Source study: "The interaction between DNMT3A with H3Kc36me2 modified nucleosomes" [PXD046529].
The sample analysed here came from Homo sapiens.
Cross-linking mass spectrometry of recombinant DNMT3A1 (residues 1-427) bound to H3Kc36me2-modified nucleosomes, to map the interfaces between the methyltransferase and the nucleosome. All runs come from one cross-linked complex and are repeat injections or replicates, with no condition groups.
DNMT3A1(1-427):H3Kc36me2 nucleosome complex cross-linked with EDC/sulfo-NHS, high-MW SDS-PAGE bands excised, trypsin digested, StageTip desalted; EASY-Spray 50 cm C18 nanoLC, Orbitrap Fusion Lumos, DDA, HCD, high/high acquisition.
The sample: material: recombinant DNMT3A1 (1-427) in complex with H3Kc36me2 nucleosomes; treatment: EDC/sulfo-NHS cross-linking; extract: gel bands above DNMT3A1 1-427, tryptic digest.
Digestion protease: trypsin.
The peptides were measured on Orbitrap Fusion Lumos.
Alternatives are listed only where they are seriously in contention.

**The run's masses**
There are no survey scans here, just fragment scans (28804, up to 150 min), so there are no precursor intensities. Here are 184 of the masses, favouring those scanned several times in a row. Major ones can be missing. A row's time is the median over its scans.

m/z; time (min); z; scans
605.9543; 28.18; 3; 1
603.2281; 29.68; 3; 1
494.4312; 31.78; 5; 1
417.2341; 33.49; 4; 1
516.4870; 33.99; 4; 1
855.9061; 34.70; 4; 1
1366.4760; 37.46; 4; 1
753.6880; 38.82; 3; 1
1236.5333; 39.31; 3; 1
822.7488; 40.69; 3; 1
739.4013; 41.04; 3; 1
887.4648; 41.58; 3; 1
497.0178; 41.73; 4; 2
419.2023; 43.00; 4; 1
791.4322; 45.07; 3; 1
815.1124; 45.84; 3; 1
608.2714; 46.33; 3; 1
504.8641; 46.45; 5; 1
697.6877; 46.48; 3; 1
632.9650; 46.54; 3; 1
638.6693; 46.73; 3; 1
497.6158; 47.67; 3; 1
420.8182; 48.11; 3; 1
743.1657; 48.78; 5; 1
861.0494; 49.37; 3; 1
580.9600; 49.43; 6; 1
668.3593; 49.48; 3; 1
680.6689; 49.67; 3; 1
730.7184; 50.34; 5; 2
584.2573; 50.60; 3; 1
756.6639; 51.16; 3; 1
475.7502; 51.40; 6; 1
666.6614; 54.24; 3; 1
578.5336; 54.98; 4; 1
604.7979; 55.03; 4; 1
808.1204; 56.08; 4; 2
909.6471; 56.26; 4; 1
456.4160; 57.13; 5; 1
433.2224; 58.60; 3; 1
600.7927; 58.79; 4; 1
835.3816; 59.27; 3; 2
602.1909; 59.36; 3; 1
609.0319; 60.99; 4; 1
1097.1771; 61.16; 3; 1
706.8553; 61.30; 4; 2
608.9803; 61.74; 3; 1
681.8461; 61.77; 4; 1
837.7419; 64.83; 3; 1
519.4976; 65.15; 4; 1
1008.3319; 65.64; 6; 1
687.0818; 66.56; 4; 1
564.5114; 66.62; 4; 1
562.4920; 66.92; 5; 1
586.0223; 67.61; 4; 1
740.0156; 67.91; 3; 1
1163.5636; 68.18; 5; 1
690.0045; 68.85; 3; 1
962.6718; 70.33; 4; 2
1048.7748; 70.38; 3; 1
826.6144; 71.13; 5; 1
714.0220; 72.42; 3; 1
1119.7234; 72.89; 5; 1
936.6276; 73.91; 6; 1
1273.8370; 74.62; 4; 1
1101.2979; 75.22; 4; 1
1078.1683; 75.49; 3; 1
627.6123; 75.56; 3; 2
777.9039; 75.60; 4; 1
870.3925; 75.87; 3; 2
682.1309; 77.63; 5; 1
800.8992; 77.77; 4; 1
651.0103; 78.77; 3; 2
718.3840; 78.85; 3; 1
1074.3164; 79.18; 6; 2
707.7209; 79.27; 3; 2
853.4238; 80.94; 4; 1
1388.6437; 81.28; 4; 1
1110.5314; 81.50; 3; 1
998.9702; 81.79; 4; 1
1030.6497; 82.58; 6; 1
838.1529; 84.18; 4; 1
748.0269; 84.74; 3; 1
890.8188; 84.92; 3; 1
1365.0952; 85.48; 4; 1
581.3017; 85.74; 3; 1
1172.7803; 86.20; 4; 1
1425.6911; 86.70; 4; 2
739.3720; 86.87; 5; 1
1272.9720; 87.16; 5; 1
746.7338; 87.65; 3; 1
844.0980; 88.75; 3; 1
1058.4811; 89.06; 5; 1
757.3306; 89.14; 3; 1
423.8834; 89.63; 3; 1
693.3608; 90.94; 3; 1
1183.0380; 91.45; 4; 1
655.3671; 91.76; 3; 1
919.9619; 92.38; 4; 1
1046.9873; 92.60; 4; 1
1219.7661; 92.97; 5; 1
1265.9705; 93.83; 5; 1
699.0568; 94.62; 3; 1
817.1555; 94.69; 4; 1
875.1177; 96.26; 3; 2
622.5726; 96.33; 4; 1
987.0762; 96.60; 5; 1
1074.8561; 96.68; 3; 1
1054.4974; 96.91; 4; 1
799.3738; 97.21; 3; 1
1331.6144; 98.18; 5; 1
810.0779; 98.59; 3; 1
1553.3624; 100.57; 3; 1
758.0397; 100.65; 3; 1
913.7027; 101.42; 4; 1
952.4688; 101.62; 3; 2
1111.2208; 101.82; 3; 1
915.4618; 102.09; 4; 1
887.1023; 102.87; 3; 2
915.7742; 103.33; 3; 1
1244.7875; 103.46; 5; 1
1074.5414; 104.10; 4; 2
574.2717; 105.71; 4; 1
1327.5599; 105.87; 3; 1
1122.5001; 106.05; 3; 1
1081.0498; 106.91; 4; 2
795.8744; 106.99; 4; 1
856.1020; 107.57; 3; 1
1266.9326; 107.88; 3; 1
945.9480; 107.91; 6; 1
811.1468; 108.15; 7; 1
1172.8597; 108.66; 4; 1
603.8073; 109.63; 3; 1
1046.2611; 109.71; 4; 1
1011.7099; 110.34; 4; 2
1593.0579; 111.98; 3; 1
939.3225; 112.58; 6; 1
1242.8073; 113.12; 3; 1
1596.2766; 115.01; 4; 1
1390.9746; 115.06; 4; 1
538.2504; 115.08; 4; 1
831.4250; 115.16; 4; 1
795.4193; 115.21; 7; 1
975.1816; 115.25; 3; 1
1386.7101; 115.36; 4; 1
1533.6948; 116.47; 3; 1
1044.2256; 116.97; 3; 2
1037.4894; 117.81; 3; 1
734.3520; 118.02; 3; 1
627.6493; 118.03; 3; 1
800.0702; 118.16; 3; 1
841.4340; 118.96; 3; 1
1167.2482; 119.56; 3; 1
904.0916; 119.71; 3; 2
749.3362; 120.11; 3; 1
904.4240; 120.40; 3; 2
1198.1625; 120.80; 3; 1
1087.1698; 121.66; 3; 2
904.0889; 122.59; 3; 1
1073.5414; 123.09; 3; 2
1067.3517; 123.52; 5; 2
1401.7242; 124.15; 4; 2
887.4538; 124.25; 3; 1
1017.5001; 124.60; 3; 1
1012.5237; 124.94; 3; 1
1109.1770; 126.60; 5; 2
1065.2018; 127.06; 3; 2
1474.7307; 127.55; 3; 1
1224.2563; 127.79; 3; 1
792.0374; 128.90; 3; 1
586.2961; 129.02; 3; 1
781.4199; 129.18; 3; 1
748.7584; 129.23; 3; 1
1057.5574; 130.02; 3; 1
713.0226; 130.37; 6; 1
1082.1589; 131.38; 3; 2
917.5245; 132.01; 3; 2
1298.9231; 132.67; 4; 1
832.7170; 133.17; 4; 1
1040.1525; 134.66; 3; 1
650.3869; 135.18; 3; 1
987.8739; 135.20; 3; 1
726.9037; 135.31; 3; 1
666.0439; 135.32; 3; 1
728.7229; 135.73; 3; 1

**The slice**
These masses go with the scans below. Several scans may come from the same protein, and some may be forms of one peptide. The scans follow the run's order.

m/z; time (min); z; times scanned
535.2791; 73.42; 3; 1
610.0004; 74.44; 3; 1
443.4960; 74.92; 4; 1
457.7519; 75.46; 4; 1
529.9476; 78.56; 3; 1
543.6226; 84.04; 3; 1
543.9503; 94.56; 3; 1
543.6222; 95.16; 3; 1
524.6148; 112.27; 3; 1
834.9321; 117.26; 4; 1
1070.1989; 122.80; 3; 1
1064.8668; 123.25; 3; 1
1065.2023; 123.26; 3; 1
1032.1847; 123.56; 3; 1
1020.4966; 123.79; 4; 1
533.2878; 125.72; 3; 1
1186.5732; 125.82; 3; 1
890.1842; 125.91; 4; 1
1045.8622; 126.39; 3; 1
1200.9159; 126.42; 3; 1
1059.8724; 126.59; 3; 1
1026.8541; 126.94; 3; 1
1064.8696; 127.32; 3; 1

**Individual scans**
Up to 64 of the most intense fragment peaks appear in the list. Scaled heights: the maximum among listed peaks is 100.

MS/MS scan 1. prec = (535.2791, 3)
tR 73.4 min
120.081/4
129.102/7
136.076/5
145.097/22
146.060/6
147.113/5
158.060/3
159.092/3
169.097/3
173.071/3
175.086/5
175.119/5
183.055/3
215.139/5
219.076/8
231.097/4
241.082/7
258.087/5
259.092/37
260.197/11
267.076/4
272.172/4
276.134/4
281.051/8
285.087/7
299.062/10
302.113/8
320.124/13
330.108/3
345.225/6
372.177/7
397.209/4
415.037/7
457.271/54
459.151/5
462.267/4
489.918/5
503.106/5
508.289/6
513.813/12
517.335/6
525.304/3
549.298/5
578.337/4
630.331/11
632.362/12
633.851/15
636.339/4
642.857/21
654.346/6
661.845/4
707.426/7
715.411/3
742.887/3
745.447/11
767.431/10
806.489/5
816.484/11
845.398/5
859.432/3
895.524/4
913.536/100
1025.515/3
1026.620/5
Assignments: {"y1 +K": 147.113, "y2 +L": 260.197, "y4 +KE": 517.335, "y5 +D": 632.362, "y6 +L": 745.447, "y7 +A": 816.484, "y8 +P": 913.536, "y8^2": 457.271, "y9 +I": 1026.620, "y9^2": 513.813, "y10^2 +E": 578.337, "y11^2 +E": 642.857, "b2 +TW[Dioxidation]": 320.124, "y1-H2O": 129.102, "y8-H2O": 895.524, "y11-H2O^2": 633.851, "y12-H2O^2": 742.887, "b2-H2O": 302.113, "int PA": 169.097, "int EE-CO": 231.097, "int EE-H2O": 241.082, "int EE": 259.092, "int EEI": 372.177, "int PALD": 397.209, "int PALDK": 525.304, "int PALDKE": 654.346, "imm W": 159.092}
Candidate peptides:
1) TW[Dioxidation]EEIPALDKELK	strong, 90%
From: Maltose/maltodextrin-binding periplasmic protein (malE, P0AEX9, Escherichia coli)

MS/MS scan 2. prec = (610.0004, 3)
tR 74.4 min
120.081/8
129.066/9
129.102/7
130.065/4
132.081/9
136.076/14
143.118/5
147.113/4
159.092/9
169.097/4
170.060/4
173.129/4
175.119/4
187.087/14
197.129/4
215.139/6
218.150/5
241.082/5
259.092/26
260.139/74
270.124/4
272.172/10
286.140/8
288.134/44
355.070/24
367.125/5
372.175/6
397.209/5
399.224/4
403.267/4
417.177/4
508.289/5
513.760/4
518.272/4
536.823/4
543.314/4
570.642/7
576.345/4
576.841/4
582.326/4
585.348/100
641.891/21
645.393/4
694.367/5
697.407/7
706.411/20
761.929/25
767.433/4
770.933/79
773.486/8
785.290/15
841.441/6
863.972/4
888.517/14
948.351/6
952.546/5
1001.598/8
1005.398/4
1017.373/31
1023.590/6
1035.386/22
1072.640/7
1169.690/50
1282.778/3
Assignments: {"y1 +K": 147.113, "y2 +A": 218.150, "y3 +K[Carbamidomethyl]": 403.267, "y5 +EL": 645.393, "y6 +K": 773.486, "y7 +D": 888.517, "y8 +L": 1001.598, "y9 +A": 1072.640, "y9^2": 536.823, "y10 +P": 1169.690, "y10^2": 585.348, "y11 +I": 1282.778, "y11^2": 641.891, "y12^2 +E": 706.411, "y13^2 +E": 770.933, "y14^2 +W": 863.972, "b2 +TW": 288.134, "b3 +E": 417.177, "b14^2": 841.441, "y1-H2O": 129.102, "y10-H2O^2": 576.345, "y12-H2O^2": 697.407, "y13-H2O^2": 761.929, "b2-H2O": 270.124, "a2": 260.139, "int PA": 169.097, "int EE-H2O": 241.082, "int EE": 259.092, "int EEI": 372.175, "int PALD": 397.209, "imm W": 159.092, "y10-H2O^2 13C": 576.841}
Candidate peptides:
1) TWEEIPALDKELK[Carbamidomethyl]AK	strong, 85%
From: Maltose/maltodextrin-binding periplasmic protein (malE, P0AEX9, Escherichia coli)

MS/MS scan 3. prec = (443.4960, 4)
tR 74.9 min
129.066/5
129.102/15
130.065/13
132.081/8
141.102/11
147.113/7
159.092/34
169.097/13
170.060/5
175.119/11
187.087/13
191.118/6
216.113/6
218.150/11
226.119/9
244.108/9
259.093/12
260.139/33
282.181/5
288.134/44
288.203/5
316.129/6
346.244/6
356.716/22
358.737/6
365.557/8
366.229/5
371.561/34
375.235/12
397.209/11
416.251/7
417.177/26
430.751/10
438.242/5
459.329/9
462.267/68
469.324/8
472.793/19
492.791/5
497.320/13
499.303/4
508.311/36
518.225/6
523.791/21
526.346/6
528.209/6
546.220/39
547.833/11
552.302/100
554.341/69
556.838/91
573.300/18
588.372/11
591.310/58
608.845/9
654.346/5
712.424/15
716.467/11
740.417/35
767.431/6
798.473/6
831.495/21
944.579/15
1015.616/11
Relative to scan 2, this peptide measures about 57.02 Da lighter. The peaks in common include scan 2's b2, b3, y1 and y2. Shifted by that mass: that scan's y3 to 346.244, y5 to 588.372, y6 to 716.467, y7 to 831.495, y8 to 944.579.
Assignments: {"y1 +K": 147.113, "y2 +A": 218.150, "y3 +K": 346.244, "y4 +L": 459.329, "y5 +E": 588.372, "y6 +K": 716.467, "y6^2": 358.737, "y7 +D": 831.495, "y7^2": 416.251, "y8 +L": 944.579, "y8^2": 472.793, "y9 +A": 1015.616, "y9^2": 508.311, "y10^2 +P": 556.838, "y10^3": 371.561, "b2 +TW": 288.134, "b3 +E": 417.177, "b4 +E": 546.220, "y1-H2O": 129.102, "y9-H2O^2": 499.303, "y10-H2O^2": 547.833, "b4-H2O": 528.209, "a2": 260.139, "a4": 518.225, "int PA-CO": 141.102, "int PA": 169.097, "int EE": 259.093, "int IPA": 282.181, "int WE": 316.129, "int PALD": 397.209, "int PALDKE": 654.346, "imm W": 159.092}
Candidate peptides:
1) TWEEIPALDKELKAK	very strong, 99%
From: Maltose/maltodextrin-binding periplasmic protein (malE, P0AEX9, Escherichia coli)

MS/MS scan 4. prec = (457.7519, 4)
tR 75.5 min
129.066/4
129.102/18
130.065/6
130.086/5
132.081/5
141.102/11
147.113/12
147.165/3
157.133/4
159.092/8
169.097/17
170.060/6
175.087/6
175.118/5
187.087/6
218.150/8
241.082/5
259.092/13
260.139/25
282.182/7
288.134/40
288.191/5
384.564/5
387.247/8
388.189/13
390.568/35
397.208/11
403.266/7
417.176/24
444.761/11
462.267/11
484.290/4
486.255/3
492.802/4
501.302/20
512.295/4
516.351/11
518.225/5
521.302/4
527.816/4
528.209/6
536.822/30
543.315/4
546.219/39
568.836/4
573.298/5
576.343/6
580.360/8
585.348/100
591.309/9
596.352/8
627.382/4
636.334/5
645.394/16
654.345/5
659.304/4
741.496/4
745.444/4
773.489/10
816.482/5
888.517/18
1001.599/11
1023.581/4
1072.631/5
Same neutral mass as scan 2, in a different charge state. Shared peaks include that scan's y3, y5, y6, y7, y8, y9, y9^2 and y10^2.
Assignments: {"y1 +K": 147.113, "y2 +A": 218.150, "y3 +K[Carbamidomethyl]": 403.266, "y4 +L": 516.351, "y5 +E": 645.394, "y6 +K": 773.489, "y6^2": 387.247, "y7 +D": 888.517, "y7^2": 444.761, "y8 +L": 1001.599, "y8^2": 501.302, "y9 +A": 1072.631, "y9^2": 536.822, "y10^2 +P": 585.348, "y10^3": 390.568, "b2 +TW": 288.134, "b3 +E": 417.176, "b4 +E": 546.219, "b5 +I": 659.304, "y1-H2O": 129.102, "y1-NH3": 130.086, "y5-H2O": 627.382, "y9-H2O^2": 527.816, "y10-H2O^2": 576.343, "b4-H2O": 528.209, "a2": 260.139, "a4": 518.225, "int PA-CO": 141.102, "int PA": 169.097, "int EE-H2O": 241.082, "int EE": 259.092, "int IPA": 282.182, "int PALD": 397.208, "int LDKE": 486.255, "int PALDKE": 654.345, "imm W": 159.092}
Candidate peptides:
1) TWEEIPALDKELK[Carbamidomethyl]AK	strong, 90%
From: Maltose/maltodextrin-binding periplasmic protein (malE, P0AEX9, Escherichia coli)

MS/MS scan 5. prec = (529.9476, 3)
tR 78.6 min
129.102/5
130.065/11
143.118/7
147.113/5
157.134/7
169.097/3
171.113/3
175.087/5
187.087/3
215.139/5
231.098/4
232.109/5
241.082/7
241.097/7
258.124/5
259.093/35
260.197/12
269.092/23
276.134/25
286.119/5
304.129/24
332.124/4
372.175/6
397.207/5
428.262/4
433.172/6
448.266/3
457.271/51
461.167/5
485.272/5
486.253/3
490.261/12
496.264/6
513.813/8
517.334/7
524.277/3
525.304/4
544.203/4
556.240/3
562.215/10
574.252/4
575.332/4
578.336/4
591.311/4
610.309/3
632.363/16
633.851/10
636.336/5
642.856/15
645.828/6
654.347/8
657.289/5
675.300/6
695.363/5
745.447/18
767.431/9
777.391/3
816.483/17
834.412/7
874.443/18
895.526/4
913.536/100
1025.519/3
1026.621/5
Relative to scan 1, this peptide measures about 15.99 Da lighter. Shared peaks include that scan's y6, y7, y8, y8^2, y9, y9^2, y10^2 and y11^2. Shifted by that mass: that scan's b2 to 304.129.
Assignments: {"y1 +K": 147.113, "y2 +L": 260.197, "y4 +KE": 517.334, "y5 +D": 632.363, "y6 +L": 745.447, "y7 +A": 816.483, "y8 +P": 913.536, "y8^2": 457.271, "y9 +I": 1026.621, "y9^2": 513.813, "y10^2 +E": 578.336, "y11^2 +E": 642.856, "y12^3 +W[Oxidation]": 496.264, "b2 +TW[Oxidation]": 304.129, "b3 +E": 433.172, "b4 +E": 562.215, "b5 +I": 675.300, "y1-H2O": 129.102, "y8-H2O": 895.526, "y8-H2O^2": 448.266, "y11-H2O^2": 633.851, "b2-H2O": 286.119, "b4-H2O": 544.203, "b5-H2O": 657.289, "a2": 276.134, "prec-NH3^3": 524.277, "int PA": 169.097, "int EE-CO": 231.098, "int EE-H2O": 241.082, "int EE": 259.093, "int W[Oxidation]E": 332.124, "int EEI": 372.175, "int PALD": 397.207, "int W[Oxidation]EE": 461.167, "int LDKE": 486.253, "int PALDK": 525.304, "int W[Oxidation]EEI": 574.252, "int PALDKE": 654.347}
Candidate peptides:
1) TW[Oxidation]EEIPALDKELK	moderate, 75%
From: Maltose/maltodextrin-binding periplasmic protein (malE, P0AEX9, Escherichia coli), if the peptide is right

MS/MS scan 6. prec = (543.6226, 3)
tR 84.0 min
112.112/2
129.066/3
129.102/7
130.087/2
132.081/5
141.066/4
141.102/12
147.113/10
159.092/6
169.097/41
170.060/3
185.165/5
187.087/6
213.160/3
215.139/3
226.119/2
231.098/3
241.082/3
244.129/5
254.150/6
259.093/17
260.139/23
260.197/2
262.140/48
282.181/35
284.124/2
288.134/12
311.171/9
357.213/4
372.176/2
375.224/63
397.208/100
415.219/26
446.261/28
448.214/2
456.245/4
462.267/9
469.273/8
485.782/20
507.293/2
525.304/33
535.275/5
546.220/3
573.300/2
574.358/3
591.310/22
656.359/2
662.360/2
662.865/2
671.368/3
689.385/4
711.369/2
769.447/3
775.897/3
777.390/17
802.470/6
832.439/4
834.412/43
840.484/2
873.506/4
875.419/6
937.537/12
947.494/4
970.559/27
Against scan 3, this peptide measures about 142.11 Da lighter. The peaks in common include scan 3's b2, b4 and y1. Moved by the same mass: scan 3's y5 to 446.261 (y3 here), y6 to 574.358 (y4 here), y7 to 689.385 (y5 here), y8 to 802.470 (y6 here), y9 to 873.506 (y7 here).
Assignments: {"y1 +K": 147.113, "y2 +L": 260.197, "y3 +E[Carbamidomethyl]": 446.261, "y4 +K": 574.358, "y5 +D": 689.385, "y6 +L": 802.470, "y7 +A": 873.506, "y8 +P": 970.559, "y8^2": 485.782, "y11^2 +EEI": 671.368, "b2 +TW": 288.134, "b4 +EE": 546.220, "y1-H2O": 129.102, "y1-NH3": 130.087, "y11-H2O^2": 662.360, "a2": 260.139, "int IPA": 282.181, "int LDK": 357.213, "int EEI": 372.176, "int PALD": 397.208, "int PALDK": 525.304, "int PALDKE[Carbamidomethyl]": 711.369, "imm W": 159.092, "y11-H2O^2 13C": 662.865}
Candidate peptides:
1) TWEEIPALDKE[Carbamidomethyl]LK	moderate, 80%
2) TWEEIPALDK[Carbamidomethyl]ELK	very weak, 10%
From: Maltose/maltodextrin-binding periplasmic protein (malE, P0AEX9, Escherichia coli)

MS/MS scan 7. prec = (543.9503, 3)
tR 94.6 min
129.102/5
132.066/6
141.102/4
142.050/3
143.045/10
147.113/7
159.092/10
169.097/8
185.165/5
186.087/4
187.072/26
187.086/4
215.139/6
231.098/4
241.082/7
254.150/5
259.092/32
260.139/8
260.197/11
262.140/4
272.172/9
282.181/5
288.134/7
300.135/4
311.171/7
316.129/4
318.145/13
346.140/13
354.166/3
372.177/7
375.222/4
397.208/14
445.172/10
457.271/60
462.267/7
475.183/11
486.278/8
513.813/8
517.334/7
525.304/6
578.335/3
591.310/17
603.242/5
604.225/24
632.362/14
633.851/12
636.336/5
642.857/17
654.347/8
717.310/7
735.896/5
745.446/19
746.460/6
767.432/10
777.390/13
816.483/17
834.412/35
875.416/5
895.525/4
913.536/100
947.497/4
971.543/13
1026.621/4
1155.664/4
Assignments: none
Candidate peptides: no confident match

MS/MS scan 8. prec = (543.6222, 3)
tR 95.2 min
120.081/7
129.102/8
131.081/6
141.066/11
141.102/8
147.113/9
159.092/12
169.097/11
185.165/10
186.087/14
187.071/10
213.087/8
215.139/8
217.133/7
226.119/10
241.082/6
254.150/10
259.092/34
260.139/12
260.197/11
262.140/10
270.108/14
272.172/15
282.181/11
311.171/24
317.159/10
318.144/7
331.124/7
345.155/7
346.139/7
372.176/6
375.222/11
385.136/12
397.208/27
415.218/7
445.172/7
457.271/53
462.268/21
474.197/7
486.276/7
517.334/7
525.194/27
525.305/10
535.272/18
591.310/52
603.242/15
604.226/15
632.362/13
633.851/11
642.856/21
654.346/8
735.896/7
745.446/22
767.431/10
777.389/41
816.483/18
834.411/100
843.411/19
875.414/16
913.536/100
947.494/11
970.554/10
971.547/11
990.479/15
Relative to scan 1, the neutral mass is about 25.03 Da heavier. The peaks in common include that scan's y2, y4, y5, y6, y7, y8, y8^2 and y11^2. Shifted by that mass: that scan's b2 to 345.155.
Assignments: {"y1 +K": 147.113, "y2 +L": 260.197, "y4 +KE": 517.334, "y5 +D": 632.362, "y6 +L": 745.446, "y7 +A": 816.483, "y8 +P": 913.536, "y8^2": 457.271, "y11^2 +EEI": 642.856, "y12^2 +W": 735.896, "b2 +[Carbamidomethyl]-TW": 345.155, "b3 +E": 474.197, "b4 +E": 603.242, "y1-H2O": 129.102, "y11-H2O^2": 633.851, "a1": 131.081, "a2": 317.159, "int IPA": 282.181, "int EEI": 372.176, "int PALD": 397.208, "int WEE": 445.172, "int PALDK": 525.305, "int PALDKE": 654.346, "imm W": 159.092}
Candidate peptides:
1) [Carbamidomethyl]-TWEEIPALDKELK	strong, 85%
From: Maltose/maltodextrin-binding periplasmic protein (malE, P0AEX9, Escherichia coli)

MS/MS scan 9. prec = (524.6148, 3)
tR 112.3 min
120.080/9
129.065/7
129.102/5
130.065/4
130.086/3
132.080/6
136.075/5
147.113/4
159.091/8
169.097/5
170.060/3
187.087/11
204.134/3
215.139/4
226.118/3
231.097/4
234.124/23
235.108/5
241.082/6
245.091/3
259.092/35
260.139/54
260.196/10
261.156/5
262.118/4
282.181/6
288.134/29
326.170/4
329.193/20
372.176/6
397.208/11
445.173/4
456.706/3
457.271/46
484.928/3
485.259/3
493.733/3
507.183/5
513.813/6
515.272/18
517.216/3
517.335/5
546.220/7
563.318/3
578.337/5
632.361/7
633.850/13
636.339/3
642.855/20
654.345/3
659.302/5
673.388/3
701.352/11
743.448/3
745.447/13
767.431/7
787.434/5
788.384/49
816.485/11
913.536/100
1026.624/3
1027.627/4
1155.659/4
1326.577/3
Against scan 8, this peptide measures about 57.02 Da lighter. The peaks in common include scan 8's y2, y4, y5, y6, y7, y8, y8^2 and y11^2. Moved by the same mass: scan 8's b2 to 288.134, b4 to 546.220.
Assignments: {"y1 +K": 147.113, "y2 +L": 260.196, "y4 +KE": 517.335, "y5 +D": 632.361, "y6 +L": 745.447, "y7 +A": 816.485, "y8 +P": 913.536, "y8^2": 457.271, "y9 +I": 1026.624, "y9^2": 513.813, "y10 +E": 1155.659, "y10^2": 578.337, "y11^2 +E": 642.855, "b2 +TW": 288.134, "b4 +EE": 546.220, "b5 +I": 659.302, "y1-H2O": 129.102, "y1-NH3": 130.086, "y11-H2O^2": 633.850, "a2": 260.139, "int PA": 169.097, "int EE-CO": 231.097, "int EE-H2O": 241.082, "int EE": 259.092, "int IPA": 282.181, "int EEI": 372.176, "int PALD": 397.208, "int WEE": 445.173, "int PALDKE": 654.345, "imm W": 159.091, "y9 13C": 1027.627}
Candidate peptides:
1) TWEEIPALDKELK	very strong, 99%
From: Maltose/maltodextrin-binding periplasmic protein (malE, P0AEX9, Escherichia coli)

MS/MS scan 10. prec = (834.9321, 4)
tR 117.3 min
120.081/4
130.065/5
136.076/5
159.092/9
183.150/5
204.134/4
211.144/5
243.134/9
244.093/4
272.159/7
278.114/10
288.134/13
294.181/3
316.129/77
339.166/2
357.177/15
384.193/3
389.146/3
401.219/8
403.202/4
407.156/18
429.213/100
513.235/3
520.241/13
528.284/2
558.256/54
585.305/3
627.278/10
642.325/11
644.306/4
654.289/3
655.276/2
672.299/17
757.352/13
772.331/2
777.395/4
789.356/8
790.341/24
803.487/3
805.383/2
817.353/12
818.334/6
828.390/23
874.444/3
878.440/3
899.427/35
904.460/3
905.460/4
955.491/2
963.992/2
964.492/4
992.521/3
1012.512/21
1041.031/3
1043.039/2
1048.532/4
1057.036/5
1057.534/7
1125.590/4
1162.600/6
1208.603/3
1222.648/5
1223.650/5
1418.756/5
Assignments: {"y2 +FK": 294.181, "y4 +YA": 528.284, "y5 +G": 585.305, "y6 +G": 642.325, "y7 +D": 757.352, "y8 +A": 828.390, "y9 +A": 899.427, "y10 +I": 1012.512, "y11 +L": 1125.590, "y12 +P": 1222.648, "b13": 1418.756, "b17^2": 963.992, "b18^2 +W": 1057.036, "b3-H2O^2": 120.081, "b16-H2O^2": 904.460, "int ADG": 244.093, "int SAL": 272.159, "int GGY": 278.114, "int SALM": 403.202, "imm Y": 136.076, "imm W": 159.092, "b17^2 13C": 964.492, "b18^2 13C": 1057.534, "y12 13C": 1223.650}
Candidate peptides:
1) AKGKSALMFNLQEPYFTWPLIAADGGYAFK selected as M+2	strong, 90%
From: Maltose/maltodextrin-binding periplasmic protein (malE, P0AEX9, Escherichia coli)

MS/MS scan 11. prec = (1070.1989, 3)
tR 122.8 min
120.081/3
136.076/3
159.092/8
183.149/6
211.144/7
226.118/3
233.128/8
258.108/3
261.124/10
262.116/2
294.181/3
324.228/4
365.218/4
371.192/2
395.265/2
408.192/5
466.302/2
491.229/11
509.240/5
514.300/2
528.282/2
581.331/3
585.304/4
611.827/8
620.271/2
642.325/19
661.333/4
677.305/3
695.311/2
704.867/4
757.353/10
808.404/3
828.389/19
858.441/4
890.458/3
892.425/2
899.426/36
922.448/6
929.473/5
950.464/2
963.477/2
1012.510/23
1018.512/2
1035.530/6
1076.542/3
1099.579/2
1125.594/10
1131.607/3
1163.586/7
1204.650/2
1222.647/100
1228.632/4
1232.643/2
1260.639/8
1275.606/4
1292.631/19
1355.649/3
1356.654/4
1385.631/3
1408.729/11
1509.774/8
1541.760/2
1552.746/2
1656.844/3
Assignments: {"y2 +FK": 294.181, "y3 +A": 365.218, "y4 +Y": 528.282, "y5 +G": 585.304, "y6 +G": 642.325, "y7 +D": 757.353, "y8 +A": 828.389, "y9 +A": 899.426, "y10 +I": 1012.510, "y11 +L": 1125.594, "y12 +P": 1222.647, "y12^2": 611.827, "y13 +W": 1408.729, "y13^2": 704.867, "y14 +T": 1509.774, "y15 +F": 1656.844, "b5": 514.300, "b6 +M[Oxidation]": 661.333, "b7 +F": 808.404, "b8 +N": 922.448, "b9 +L": 1035.530, "b10 +Q": 1163.586, "b11 +E": 1292.631, "b13 +PY": 1552.746, "y17-NH3^2": 950.464, "b2-NH3": 226.118, "b8-CH4SO": 858.441, "b9-NH3": 1018.512, "b11-CH4SO": 1228.632, "b11-NH3": 1275.606, "b15-NH3^2": 892.425, "int PL-CO": 183.149, "int PL": 211.144, "int PY-CO": 233.128, "int QE": 258.108, "int PY": 261.124, "int FN": 262.116, "int PLI": 324.228, "int LQE": 371.192, "int PLIA": 395.265, "int LM[Oxidation]F": 408.192, "int PLIAA": 466.302, "int PYFT": 509.240, "int PLIAAD": 581.331, "imm F": 120.081, "imm Y": 136.076, "imm W": 159.092}
Candidate peptides:
1) GK[Carbamidomethyl]SALM[Oxidation]FNLQEPYFTWPLIAADGGYAFK	weak, 40%
2) [Carbamidomethyl]-GKSALM[Oxidation]FNLQEPYFTWPLIAADGGYAFK	very weak, 30%
From: Maltose/maltodextrin-binding periplasmic protein (malE, P0AEX9, Escherichia coli), if the peptide is right

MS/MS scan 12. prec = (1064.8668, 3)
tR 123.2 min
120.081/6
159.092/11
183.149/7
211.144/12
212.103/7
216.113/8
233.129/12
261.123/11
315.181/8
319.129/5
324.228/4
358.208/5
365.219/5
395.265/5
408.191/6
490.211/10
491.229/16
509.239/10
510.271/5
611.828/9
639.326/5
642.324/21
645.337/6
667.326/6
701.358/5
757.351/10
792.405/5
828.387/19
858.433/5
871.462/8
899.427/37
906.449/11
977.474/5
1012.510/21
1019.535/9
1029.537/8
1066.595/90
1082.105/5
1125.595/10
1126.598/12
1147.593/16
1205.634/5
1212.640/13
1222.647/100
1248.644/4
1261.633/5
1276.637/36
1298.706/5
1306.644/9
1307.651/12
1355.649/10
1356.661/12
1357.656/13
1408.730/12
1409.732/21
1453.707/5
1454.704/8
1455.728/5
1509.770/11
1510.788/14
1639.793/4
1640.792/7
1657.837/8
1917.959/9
Assignments: {"y3 +AFK": 365.219, "y6 +GGY": 642.324, "y7 +D": 757.351, "y8 +A": 828.387, "y9 +A": 899.427, "y10 +I": 1012.510, "y11 +L": 1125.595, "y12 +P": 1222.647, "y12^2": 611.828, "y13 +W": 1408.730, "y14 +T": 1509.770, "b6": 645.337, "b7 +F": 792.405, "b8 +N": 906.449, "b9 +L": 1019.535, "b9^2": 510.271, "b10 +Q": 1147.593, "b11 +E": 1276.637, "b12-NH3": 1356.661, "a11": 1248.644, "int PL-CO": 183.149, "int PL": 211.144, "int PY-CO": 233.129, "int PY": 261.123, "int PLI": 324.228, "int PLIA": 395.265, "int PYF": 408.191, "int PYFT": 509.239, "imm F": 120.081, "imm W": 159.092, "y11 13C": 1126.598, "b12-NH3 13C": 1357.656}
Candidate peptides:
1) GK[Carbamidomethyl]SALMFNLQEPYFTWPLIAADGGYAFK	weak, 45%
2) GKSALM[Carbamidomethyl]FNLQEPYFTWPLIAADGGYAFK	very weak, 10%
3) [Carbamidomethyl]-GKSALMFNLQEPYFTWPLIAADGGYAFK	very weak, 10%
From: Maltose/maltodextrin-binding periplasmic protein (malE, P0AEX9, Escherichia coli), if the peptide is right

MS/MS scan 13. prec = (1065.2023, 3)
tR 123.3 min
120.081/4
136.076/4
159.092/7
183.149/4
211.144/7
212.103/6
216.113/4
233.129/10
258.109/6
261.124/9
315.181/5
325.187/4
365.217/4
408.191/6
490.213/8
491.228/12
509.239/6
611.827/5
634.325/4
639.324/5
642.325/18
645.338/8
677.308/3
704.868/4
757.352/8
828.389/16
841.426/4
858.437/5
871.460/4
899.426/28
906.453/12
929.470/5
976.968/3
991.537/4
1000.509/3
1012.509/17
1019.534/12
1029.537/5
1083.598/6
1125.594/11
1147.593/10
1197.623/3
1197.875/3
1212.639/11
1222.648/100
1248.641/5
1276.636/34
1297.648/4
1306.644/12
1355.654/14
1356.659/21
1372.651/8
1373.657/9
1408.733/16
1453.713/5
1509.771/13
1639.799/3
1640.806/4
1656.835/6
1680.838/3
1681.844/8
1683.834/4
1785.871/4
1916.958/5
Assignments: {"y3 +AFK": 365.217, "y6 +GGY": 642.325, "y7 +D": 757.352, "y8 +A": 828.389, "y9 +A": 899.426, "y10 +I": 1012.509, "y11 +L": 1125.594, "y12 +P": 1222.648, "y12^2": 611.827, "y13 +W": 1408.733, "y13^2": 704.868, "y14 +T": 1509.771, "y15 +F": 1656.835, "y17 +PY": 1916.958, "b2-NH3": 211.144, "int PY-CO": 233.129, "int QE": 258.109, "int PY": 261.124, "int PYF": 408.191, "int PYFT": 509.239, "imm F": 120.081, "imm Y": 136.076, "imm W": 159.092}
Candidate peptides:
1) GK[Trimethyl]SALM[Oxidation]FNLQEPYFTWPLIAADGGYAFK	very weak, 35%
From: Maltose/maltodextrin-binding periplasmic protein (malE, P0AEX9, Escherichia coli), if the peptide is right

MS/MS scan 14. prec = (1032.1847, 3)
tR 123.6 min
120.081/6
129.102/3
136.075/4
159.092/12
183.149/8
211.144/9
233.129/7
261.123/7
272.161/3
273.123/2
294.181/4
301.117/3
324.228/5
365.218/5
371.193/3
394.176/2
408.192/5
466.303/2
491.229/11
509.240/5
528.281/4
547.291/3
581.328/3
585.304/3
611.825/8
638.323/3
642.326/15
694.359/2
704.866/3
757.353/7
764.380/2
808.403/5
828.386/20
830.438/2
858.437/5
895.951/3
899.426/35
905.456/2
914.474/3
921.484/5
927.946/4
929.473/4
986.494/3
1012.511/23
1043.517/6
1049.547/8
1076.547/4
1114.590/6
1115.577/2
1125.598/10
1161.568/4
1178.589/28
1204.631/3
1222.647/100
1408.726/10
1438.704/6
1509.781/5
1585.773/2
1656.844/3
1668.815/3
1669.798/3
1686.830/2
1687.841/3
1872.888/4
Assignments: {"y2 +FK": 294.181, "y3 +A": 365.218, "y4 +Y": 528.281, "y5 +G": 585.304, "y6 +G": 642.326, "y7 +D": 757.353, "y8 +A": 828.386, "y9 +A": 899.426, "y10 +I": 1012.511, "y11 +L": 1125.598, "y12 +P": 1222.647, "y12^2": 611.825, "y13 +W": 1408.726, "y13^2": 704.866, "y14 +T": 1509.781, "y15 +F": 1656.844, "b5": 547.291, "b6 +F": 694.359, "b7 +N": 808.403, "b8 +L": 921.484, "b9 +Q": 1049.547, "b10 +E": 1178.589, "b11^2 +P": 638.323, "b12 +Y": 1438.704, "b13 +F": 1585.773, "b14 +T": 1686.830, "b15 +W": 1872.888, "y1-H2O": 129.102, "y12-H2O": 1204.631, "b10-CH4SO": 1114.590, "b10-NH3": 1161.568, "b14-H2O": 1668.815, "b14-NH3": 1669.798, "b15-H2O^2": 927.946, "int PL-CO": 183.149, "int PL": 211.144, "int PY-CO": 233.129, "int PY": 261.123, "int SAL": 272.161, "int ADGG": 301.117, "int PLI": 324.228, "int LQE": 371.193, "int LM[Oxidation]F": 408.192, "int PLIAA": 466.303, "int PYFT": 509.240, "int PLIAAD": 581.328, "imm F": 120.081, "imm Y": 136.075, "imm W": 159.092, "b14 13C": 1687.841}
Candidate peptides:
1) KSALM[Oxidation]FNLQEPYFTWPLIAADGGYAFK	very strong, 99%
From: Maltose/maltodextrin-binding periplasmic protein (malE, P0AEX9, Escherichia coli)

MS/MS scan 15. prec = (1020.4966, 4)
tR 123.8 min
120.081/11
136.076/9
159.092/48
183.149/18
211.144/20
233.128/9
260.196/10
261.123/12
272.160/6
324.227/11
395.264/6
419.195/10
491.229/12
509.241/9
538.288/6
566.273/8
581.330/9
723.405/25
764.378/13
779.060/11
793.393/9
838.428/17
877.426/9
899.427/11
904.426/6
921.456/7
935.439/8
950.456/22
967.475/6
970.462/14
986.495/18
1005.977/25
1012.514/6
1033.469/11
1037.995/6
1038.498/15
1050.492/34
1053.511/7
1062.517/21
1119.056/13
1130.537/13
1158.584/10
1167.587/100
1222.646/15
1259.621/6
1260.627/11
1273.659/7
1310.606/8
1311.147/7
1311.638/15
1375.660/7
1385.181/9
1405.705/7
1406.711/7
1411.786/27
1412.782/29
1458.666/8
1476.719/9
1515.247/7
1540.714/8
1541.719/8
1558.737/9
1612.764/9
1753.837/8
Assignments: {"y2 +IK": 260.196, "y4 +YD": 538.288, "y6 +GK": 723.405, "y7 +N[Deamidated]": 838.428, "y8 +E": 967.475, "y9 +Y": 1130.537, "y11 +FK": 1405.705, "y15": 1753.837, "y15^2": 877.426, "y17^2 +AD": 970.462, "y18^2 +A": 1005.977, "y19^2 +I": 1062.517, "y20^2 +L": 1119.056, "y21^2 +P": 1167.587, "y22^2 +W": 1260.627, "y23^2 +T": 1311.147, "b3 +SAL": 272.160, "b4 +M[Oxidation]": 419.195, "b7 +FNL": 793.393, "b8 +Q": 921.456, "b9 +E": 1050.492, "b11 +PY": 1310.606, "b13 +FT": 1558.737, "y8-NH3": 950.456, "y19-H2O^2": 1053.511, "y21-H2O^2": 1158.584, "b8-NH3": 904.426, "b9-CH4SO": 986.495, "b9-NH3": 1033.469, "b13-H2O": 1540.714, "int PL-CO": 183.149, "int PL": 211.144, "int PY-CO": 233.128, "int PY": 261.123, "int PLI": 324.227, "int PLIA": 395.264, "int PYFT": 509.241, "int PLIAAD": 581.330, "imm F": 120.081, "imm Y": 136.076, "imm W": 159.092, "y23^2 13C": 1311.638, "y11 13C": 1406.711, "b13-H2O 13C": 1541.719}
Candidate peptides:
1) SALM[Oxidation]FNLQEPYFTWPLIAADGGYAFKYEN[Deamidated]GKYDIK selected as M+1	strong, 90%
From: Maltose/maltodextrin-binding periplasmic protein (malE, P0AEX9, Escherichia coli)

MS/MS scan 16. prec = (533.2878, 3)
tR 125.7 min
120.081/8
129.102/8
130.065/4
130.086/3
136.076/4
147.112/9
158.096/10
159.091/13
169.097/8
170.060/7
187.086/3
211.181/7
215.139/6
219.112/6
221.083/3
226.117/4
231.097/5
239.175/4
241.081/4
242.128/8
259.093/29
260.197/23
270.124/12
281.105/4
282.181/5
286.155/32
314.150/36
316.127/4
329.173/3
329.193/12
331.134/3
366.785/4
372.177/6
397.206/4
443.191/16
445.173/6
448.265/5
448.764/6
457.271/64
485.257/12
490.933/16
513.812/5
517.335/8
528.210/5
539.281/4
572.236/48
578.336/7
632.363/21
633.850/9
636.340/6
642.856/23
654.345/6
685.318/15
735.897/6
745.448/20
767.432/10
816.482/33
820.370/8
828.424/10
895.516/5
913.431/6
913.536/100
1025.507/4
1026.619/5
Against scan 9, this peptide measures about 26.02 Da heavier. The peaks in common include that scan's y6, y7, y8, y8^2, y9, y9^2, y10^2 and y11^2. Shifted by that mass: scan 9's b2 to 314.150, b4 to 572.236, b5 to 685.318.
Assignments: {"y1 +K": 147.112, "y2 +L": 260.197, "y4 +KE": 517.335, "y5 +D": 632.363, "y6 +L": 745.448, "y7 +A": 816.482, "y8 +P": 913.536, "y8^2": 457.271, "y9 +I": 1026.619, "y9^2": 513.812, "y10^2 +E": 578.336, "y11^2 +E": 642.856, "y12^2 +W": 735.897, "y12^3": 490.933, "b2 +[Delta:H(2)C(2)]-TW": 314.150, "b3 +E": 443.191, "b4 +E": 572.236, "b5 +I": 685.318, "y1-H2O": 129.102, "y1-NH3": 130.086, "y8-H2O": 895.516, "y8-H2O^2": 448.265, "y11-H2O^2": 633.850, "a2": 286.155, "int PA": 169.097, "int EE-CO": 231.097, "int EE-H2O": 241.081, "int EE": 259.093, "int IPA": 282.181, "int WE": 316.127, "int EEI": 372.177, "int PALD": 397.206, "int WEE": 445.173, "int PALDKE": 654.345, "imm W": 159.091}
Candidate peptides:
1) [Delta:H(2)C(2)]-TWEEIPALDKELK	strong, 90%
From: Maltose/maltodextrin-binding periplasmic protein (malE, P0AEX9, Escherichia coli)

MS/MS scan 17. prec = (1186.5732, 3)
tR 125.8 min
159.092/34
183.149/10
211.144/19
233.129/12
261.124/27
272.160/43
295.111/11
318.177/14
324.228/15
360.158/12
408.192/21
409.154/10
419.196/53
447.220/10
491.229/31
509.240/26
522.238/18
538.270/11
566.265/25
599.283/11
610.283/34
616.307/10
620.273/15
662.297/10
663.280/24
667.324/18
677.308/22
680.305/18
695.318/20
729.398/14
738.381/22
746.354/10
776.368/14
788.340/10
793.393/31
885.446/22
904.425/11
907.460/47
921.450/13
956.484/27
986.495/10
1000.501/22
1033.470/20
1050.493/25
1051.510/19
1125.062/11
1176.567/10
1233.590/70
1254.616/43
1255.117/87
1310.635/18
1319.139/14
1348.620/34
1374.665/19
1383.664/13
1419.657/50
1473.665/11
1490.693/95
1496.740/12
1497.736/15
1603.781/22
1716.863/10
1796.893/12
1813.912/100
Assignments: {"y3 +NGK": 318.177, "y4 +E": 447.220, "y5 +Y": 610.283, "y6 +K": 738.381, "y7 +F": 885.446, "y8 +A": 956.484, "y10 +GY": 1176.567, "y11 +G": 1233.590, "y12 +D": 1348.620, "y13 +A": 1419.657, "y14 +A": 1490.693, "y15 +I": 1603.781, "y16 +L": 1716.863, "y17 +P": 1813.912, "y17^2": 907.460, "y18^2 +W": 1000.501, "y22^2": 1254.616, "y23^2 +E": 1319.139, "y26^2 +NLQ": 1496.740, "b3 +SAL": 272.160, "b4 +M[Oxidation]": 419.196, "b5 +F": 566.265, "b6 +N": 680.305, "b7 +L": 793.393, "b8 +Q": 921.450, "b9 +E": 1050.493, "y14-NH3": 1473.665, "y17-NH3": 1796.893, "y23-NH3^2": 1310.635, "y24-NH3^2": 1374.665, "b6-CH4SO": 616.307, "b6-H2O": 662.297, "b6-NH3": 663.280, "b7-CH4SO": 729.398, "b7-NH3": 776.368, "b8-NH3": 904.425, "b9-CH4SO": 986.495, "b9-NH3": 1033.470, "a5": 538.270, "int PL-CO": 183.149, "int PL": 211.144, "int LM[Oxidation]": 261.124, "int M[Oxidation]F": 295.111, "int PLI": 324.228, "int LM[Oxidation]F": 408.192, "int M[Oxidation]FN": 409.154, "int PYFT": 509.240, "int LM[Oxidation]FN": 522.238, "int PYFTW": 695.318, "imm W": 159.092, "y22^2 13C": 1255.117}
Candidate peptides:
1) SALM[Oxidation]FNLQEPYFTWPLIAADGGYAFKYENGK	very strong, 99%
From: Maltose/maltodextrin-binding periplasmic protein (malE, P0AEX9, Escherichia coli)

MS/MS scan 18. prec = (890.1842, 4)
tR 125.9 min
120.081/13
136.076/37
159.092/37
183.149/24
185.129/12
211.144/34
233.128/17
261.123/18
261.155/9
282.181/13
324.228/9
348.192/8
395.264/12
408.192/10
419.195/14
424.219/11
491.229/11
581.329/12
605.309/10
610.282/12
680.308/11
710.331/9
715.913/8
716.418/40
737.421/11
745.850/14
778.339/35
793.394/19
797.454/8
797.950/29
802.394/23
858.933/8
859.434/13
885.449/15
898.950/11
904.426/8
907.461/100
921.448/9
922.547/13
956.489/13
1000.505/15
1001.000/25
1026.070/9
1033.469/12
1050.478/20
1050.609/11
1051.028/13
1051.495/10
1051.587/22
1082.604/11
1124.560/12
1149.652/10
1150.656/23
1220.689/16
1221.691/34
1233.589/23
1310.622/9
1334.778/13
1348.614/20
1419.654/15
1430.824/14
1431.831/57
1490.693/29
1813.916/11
Same neutral mass as scan 17, in a different charge state and at about the same time. The peaks in common include scan 17's y8, y11, y12, y13, y14, y17, y17^2 and y18^2.
Assignments: {"y5": 610.282, "y7 +FK": 885.449, "y8 +A": 956.489, "y11 +GGY": 1233.589, "y12 +D": 1348.614, "y13 +A": 1419.654, "y13^2": 710.331, "y14 +A": 1490.693, "y14^2": 745.850, "y15^2 +I": 802.394, "y16^2 +L": 858.933, "y17 +P": 1813.916, "y17^2": 907.461, "y17^3": 605.309, "y18^2 +W": 1000.505, "y19^2 +T": 1051.028, "y20^2 +F": 1124.560, "b4": 419.195, "b6 +FN": 680.308, "b7 +L": 793.394, "b8 +Q": 921.448, "b11 +EPY": 1310.622, "y17-NH3^2": 898.950, "b8-NH3": 904.426, "b9-NH3": 1033.469, "int PL-CO": 183.149, "int AL": 185.129, "int PL": 211.144, "int PY-CO": 233.128, "int PY": 261.123, "int PLI": 324.228, "int PLIA": 395.264, "int PYF": 408.192, "int PLIAAD": 581.329, "imm F": 120.081, "imm Y": 136.076, "imm W": 159.092, "y16^2 13C": 859.434, "y18^2 13C": 1001.000}
Candidate peptides:
1) SALM[Oxidation]FNLQEPYFTWPLIAADGGYAFKYENGK	very strong, 99%
From: Maltose/maltodextrin-binding periplasmic protein (malE, P0AEX9, Escherichia coli)

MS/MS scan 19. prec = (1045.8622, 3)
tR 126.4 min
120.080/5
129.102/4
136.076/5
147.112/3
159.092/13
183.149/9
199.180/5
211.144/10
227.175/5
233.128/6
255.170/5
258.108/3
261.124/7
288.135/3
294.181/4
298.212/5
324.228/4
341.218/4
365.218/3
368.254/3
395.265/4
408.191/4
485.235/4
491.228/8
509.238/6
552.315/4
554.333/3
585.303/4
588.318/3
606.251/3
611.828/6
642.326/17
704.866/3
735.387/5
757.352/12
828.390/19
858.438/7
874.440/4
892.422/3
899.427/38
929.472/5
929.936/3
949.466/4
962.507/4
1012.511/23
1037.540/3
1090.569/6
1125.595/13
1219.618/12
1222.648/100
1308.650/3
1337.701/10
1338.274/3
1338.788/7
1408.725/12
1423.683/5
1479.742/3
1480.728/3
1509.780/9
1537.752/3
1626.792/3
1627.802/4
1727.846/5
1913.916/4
Relative to scan 14, this peptide measures about 41.03 Da heavier. Shared peaks include scan 14's y9, y10, y11, y12, y12^2, y13, y13^2 and y14. Moved by the same mass: scan 14's b5 to 588.318 (b6 here), b6 to 735.387 (b7 here), b8 to 962.507 (b9 here), b9 to 1090.569 (b10 here), b10 to 1219.618 (b11 here).
Assignments: {"y1 +K": 147.112, "y2 +F": 294.181, "y3 +A": 365.218, "y5 +GY": 585.303, "y6 +G": 642.326, "y7 +D": 757.352, "y8 +A": 828.390, "y9 +A": 899.427, "y10 +I": 1012.511, "y11 +L": 1125.595, "y12 +P": 1222.648, "y12^2": 611.828, "y13 +W": 1408.725, "y13^2": 704.866, "y14 +T": 1509.780, "b6": 588.318, "b7 +F": 735.387, "b9 +NL": 962.507, "b10 +Q": 1090.569, "b11 +E": 1219.618, "b13 +PY": 1479.742, "b14 +F": 1626.792, "b15 +T": 1727.846, "b16 +W": 1913.916, "y1-H2O": 129.102, "int PL-CO": 183.149, "int LI-CO": 199.180, "int PL": 211.144, "int LI": 227.175, "int PY-CO": 233.128, "int QE": 258.108, "int PY": 261.124, "int TW": 288.135, "int LIA": 298.212, "int PLI": 324.228, "int PLIA": 395.265, "int PYF": 408.191, "int NLQE": 485.235, "int PYFT": 509.238, "imm F": 120.080, "imm Y": 136.076, "imm W": 159.092, "b14 13C": 1627.802}
Candidate peptides:
1) GKSALMFNLQEPYFTWPLIAADGGYAFK	very strong, 99%
From: Maltose/maltodextrin-binding periplasmic protein (malE, P0AEX9, Escherichia coli)

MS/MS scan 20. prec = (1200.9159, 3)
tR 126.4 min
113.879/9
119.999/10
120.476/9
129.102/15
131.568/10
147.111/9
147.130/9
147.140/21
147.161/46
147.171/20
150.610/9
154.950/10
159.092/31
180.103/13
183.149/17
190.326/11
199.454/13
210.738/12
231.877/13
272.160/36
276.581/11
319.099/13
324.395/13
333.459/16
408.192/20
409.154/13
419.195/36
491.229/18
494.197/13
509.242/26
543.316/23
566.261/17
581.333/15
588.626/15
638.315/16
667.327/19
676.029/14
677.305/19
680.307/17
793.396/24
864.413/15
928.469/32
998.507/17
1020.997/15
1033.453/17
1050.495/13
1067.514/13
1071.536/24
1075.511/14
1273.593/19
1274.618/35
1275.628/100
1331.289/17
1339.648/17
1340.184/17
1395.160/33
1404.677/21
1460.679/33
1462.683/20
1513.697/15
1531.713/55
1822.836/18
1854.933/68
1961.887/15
Assignments: {"y8": 998.507, "y11^2 +GGY": 638.315, "y17^2": 928.469, "y22^2": 1275.628, "b3 +SAL": 272.160, "b4 +M[Oxidation]": 419.195, "b5 +F": 566.261, "b6 +N": 680.307, "b7 +L": 793.396, "b9 +QE": 1050.495, "y8-NH3^2": 491.229, "y24-H2O^2": 1395.160, "b9-NH3": 1033.453, "int PYF": 408.192, "int M[Oxidation]FN": 409.154, "int PYFT": 509.242, "int PLIAAD": 581.333, "imm W": 159.092}
Candidate peptides:
1) SALM[Oxidation]FNLQEPYFTWPLIAADGGYAFKYENGK[Acetyl] selected as M+1	moderate, 80%
From: Maltose/maltodextrin-binding periplasmic protein (malE, P0AEX9, Escherichia coli), if the peptide is right

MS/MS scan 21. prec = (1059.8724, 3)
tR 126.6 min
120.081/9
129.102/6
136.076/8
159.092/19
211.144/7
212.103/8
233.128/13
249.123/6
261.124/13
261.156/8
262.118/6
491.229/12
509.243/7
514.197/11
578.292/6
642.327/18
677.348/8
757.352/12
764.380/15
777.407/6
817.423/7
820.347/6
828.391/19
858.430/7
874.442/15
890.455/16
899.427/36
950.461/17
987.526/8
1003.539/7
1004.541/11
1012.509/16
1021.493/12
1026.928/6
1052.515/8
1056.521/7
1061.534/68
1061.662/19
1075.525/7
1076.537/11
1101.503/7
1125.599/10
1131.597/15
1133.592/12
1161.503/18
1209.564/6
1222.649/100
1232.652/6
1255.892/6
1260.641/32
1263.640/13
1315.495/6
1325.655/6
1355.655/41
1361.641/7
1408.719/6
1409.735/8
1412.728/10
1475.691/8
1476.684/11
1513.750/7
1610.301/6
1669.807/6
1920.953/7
Assignments: {"y6": 642.327, "y7 +D": 757.352, "y8 +A": 828.391, "y9 +A": 899.427, "y10 +I": 1012.509, "y11 +L": 1125.599, "y12 +P": 1222.649, "y13 +W": 1408.719, "b24^2": 1325.655, "y1-H2O": 129.102, "y17-NH3^2": 950.461, "b2-NH3": 211.144, "b8-NH3": 874.442, "b9-NH3": 987.526, "b19-NH3^2": 1131.597, "int PYFT": 509.243, "imm F": 120.081, "imm Y": 136.076, "imm W": 159.092}
Candidate peptides:
1) GK[Trimethyl]SALMFNLQEPYFTWPLIAADGGYAFK	very weak, 35%
From: Maltose/maltodextrin-binding periplasmic protein (malE, P0AEX9, Escherichia coli), if the peptide is right

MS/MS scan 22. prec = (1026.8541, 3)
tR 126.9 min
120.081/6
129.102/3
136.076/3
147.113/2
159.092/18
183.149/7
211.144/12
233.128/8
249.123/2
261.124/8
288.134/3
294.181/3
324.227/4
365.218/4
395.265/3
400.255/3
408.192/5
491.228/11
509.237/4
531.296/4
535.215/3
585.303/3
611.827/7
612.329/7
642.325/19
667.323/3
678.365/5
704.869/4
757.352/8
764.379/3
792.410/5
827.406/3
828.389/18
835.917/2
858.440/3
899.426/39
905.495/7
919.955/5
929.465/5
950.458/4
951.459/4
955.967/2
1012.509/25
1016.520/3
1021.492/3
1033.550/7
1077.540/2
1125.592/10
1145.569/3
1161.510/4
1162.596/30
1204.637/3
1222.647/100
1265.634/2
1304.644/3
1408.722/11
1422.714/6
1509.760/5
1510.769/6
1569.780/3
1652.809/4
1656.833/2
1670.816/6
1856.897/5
Relative to scan 14, this peptide measures about 15.99 Da lighter. Shared peaks include scan 14's y10, y11, y12, y12^2, y13, y13^2, y14 and y15. Moved by the same mass: scan 14's b5 to 531.296, b6 to 678.365, b7 to 792.410, b8 to 905.495, b9 to 1033.550.
Assignments: {"y1 +K": 147.113, "y2 +F": 294.181, "y3 +A": 365.218, "y5 +GY": 585.303, "y6 +G": 642.325, "y7 +D": 757.352, "y8 +A": 828.389, "y9 +A": 899.426, "y10 +I": 1012.509, "y11 +L": 1125.592, "y12 +P": 1222.647, "y12^2": 611.827, "y13 +W": 1408.722, "y13^2": 704.869, "y14 +T": 1509.760, "y15 +F": 1656.833, "b4": 400.255, "b5 +M": 531.296, "b6 +F": 678.365, "b7 +N": 792.410, "b8 +L": 905.495, "b9 +Q": 1033.550, "b10 +E": 1162.596, "b12 +PY": 1422.714, "b13 +F": 1569.780, "b14 +T": 1670.816, "b14^2": 835.917, "b15 +W": 1856.897, "y1-H2O": 129.102, "y12-H2O": 1204.637, "y22-H2O^2": 1265.634, "b9-NH3": 1016.520, "b10-NH3": 1145.569, "b14-H2O": 1652.809, "b14-NH3^2": 827.406, "b15-H2O^2": 919.955, "int PL-CO": 183.149, "int PL": 211.144, "int PY-CO": 233.128, "int FT": 249.123, "int PY": 261.124, "int TW": 288.134, "int PLI": 324.227, "int PLIA": 395.265, "int PYF": 408.192, "int PYFT": 509.237, "imm F": 120.081, "imm Y": 136.076, "imm W": 159.092, "y12^2 13C": 612.329, "y14 13C": 1510.769}
Candidate peptides:
1) KSALMFNLQEPYFTWPLIAADGGYAFK	very strong, 99%
From: Maltose/maltodextrin-binding periplasmic protein (malE, P0AEX9, Escherichia coli)

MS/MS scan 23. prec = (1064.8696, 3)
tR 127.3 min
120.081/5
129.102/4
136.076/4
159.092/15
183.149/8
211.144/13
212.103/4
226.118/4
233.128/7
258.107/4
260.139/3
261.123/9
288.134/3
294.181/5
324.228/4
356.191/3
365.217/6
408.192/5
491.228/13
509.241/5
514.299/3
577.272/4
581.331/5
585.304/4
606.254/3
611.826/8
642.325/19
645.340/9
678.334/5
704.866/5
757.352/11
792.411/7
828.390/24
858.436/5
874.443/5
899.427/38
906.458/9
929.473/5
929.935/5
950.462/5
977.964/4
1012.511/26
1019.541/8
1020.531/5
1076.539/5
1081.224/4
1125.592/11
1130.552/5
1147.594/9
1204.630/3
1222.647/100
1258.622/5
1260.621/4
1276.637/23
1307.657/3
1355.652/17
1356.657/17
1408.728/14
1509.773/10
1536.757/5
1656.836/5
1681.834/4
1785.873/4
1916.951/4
Against scan 19, the neutral mass is about 57.02 Da heavier. Shared peaks include that scan's y9, y10, y11, y12, y12^2, y13, y13^2 and y14. Shifted by that mass: that scan's b6 to 645.340, b7 to 792.411, b9 to 1019.541, b10 to 1147.594, b11 to 1276.637.
Assignments: {"y2 +FK": 294.181, "y3 +A": 365.217, "y5 +GY": 585.304, "y6 +G": 642.325, "y7 +D": 757.352, "y8 +A": 828.390, "y9 +A": 899.427, "y10 +I": 1012.511, "y11 +L": 1125.592, "y12 +P": 1222.647, "y12^2": 611.826, "y13 +W": 1408.728, "y13^2": 704.866, "y14 +T": 1509.773, "y15 +F": 1656.836, "y17 +PY": 1916.951, "b5": 514.299, "b6 +M": 645.340, "b7 +F": 792.411, "b8 +N": 906.458, "b9 +L": 1019.541, "b10 +Q": 1147.594, "b11 +E": 1276.637, "b13 +PY": 1536.757, "y1-H2O": 129.102, "y12-H2O": 1204.630, "y17-NH3^2": 950.462, "b2-NH3": 226.118, "b11-H2O": 1258.622, "b12-NH3": 1356.657, "int PL-CO": 183.149, "int PL": 211.144, "int PY-CO": 233.128, "int QE": 258.107, "int TW-CO": 260.139, "int PY": 261.123, "int TW": 288.134, "int PLI": 324.228, "int NLQ": 356.191, "int PYF": 408.192, "int PYFT": 509.241, "int PLIAAD": 581.331, "imm F": 120.081, "imm Y": 136.076, "imm W": 159.092}
Candidate peptides:
1) GK[Carbamidomethyl]SALMFNLQEPYFTWPLIAADGGYAFK	weak, 50%
2) [Carbamidomethyl]-GKSALMFNLQEPYFTWPLIAADGGYAFK	very weak, 20%
From: Maltose/maltodextrin-binding periplasmic protein (malE, P0AEX9, Escherichia coli), if the peptide is right

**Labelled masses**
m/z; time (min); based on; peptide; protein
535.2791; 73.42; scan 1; TW[Dioxidation]EEIPALDKELK; malE
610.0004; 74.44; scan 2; TWEEIPALDKELK[Carbamidomethyl]AK; malE
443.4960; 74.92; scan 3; TWEEIPALDKELKAK; malE
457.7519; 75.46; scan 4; TWEEIPALDKELK[Carbamidomethyl]AK; malE
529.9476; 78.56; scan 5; TW[Oxidation]EEIPALDKELK (uncertain); malE, if the peptide is right
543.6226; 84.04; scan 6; TWEEIPALDKE[Carbamidomethyl]LK (site uncertain); malE
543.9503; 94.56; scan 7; not assigned; -
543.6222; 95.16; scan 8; [Carbamidomethyl]-TWEEIPALDKELK; malE
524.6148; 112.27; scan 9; TWEEIPALDKELK; malE
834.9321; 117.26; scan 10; AKGKSALMFNLQEPYFTWPLIAADGGYAFK selected as M+2; malE
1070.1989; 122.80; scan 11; GK[Carbamidomethyl]SALM[Oxidation]FNLQEPYFTWPLIAADGGYAFK (only a guess); malE, if the peptide is right
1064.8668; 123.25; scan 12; GK[Carbamidomethyl]SALMFNLQEPYFTWPLIAADGGYAFK (only a guess); malE, if the peptide is right
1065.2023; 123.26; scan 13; GK[Trimethyl]SALM[Oxidation]FNLQEPYFTWPLIAADGGYAFK (only a guess); malE, if the peptide is right
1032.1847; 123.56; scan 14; KSALM[Oxidation]FNLQEPYFTWPLIAADGGYAFK; malE
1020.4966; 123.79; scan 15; SALM[Oxidation]FNLQEPYFTWPLIAADGGYAFKYEN[Deamidated]GKYDIK selected as M+1; malE
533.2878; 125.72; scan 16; [Delta:H(2)C(2)]-TWEEIPALDKELK; malE
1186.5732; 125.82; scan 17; SALM[Oxidation]FNLQEPYFTWPLIAADGGYAFKYENGK; malE
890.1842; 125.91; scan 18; SALM[Oxidation]FNLQEPYFTWPLIAADGGYAFKYENGK; malE
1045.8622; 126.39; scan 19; GKSALMFNLQEPYFTWPLIAADGGYAFK; malE
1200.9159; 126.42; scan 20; SALM[Oxidation]FNLQEPYFTWPLIAADGGYAFKYENGK[Acetyl] selected as M+1 (uncertain); malE, if the peptide is right
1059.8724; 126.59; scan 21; GK[Trimethyl]SALMFNLQEPYFTWPLIAADGGYAFK (only a guess); malE, if the peptide is right
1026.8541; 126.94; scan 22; KSALMFNLQEPYFTWPLIAADGGYAFK; malE
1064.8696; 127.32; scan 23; GK[Carbamidomethyl]SALMFNLQEPYFTWPLIAADGGYAFK (uncertain); malE, if the peptide is right

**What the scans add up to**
- Scans 1, 2, 3, 4, 6, 8, 9, 10, 14, 15, 16, 17, 18, 19 and 22: 7 peptides of Maltose/maltodextrin-binding periplasmic protein (malE, P0AEX9, Escherichia coli). These scans cover residues 154-205 of its 396 residues. Scans 5, 11, 12, 13, 20, 21 and 23 may belong here too.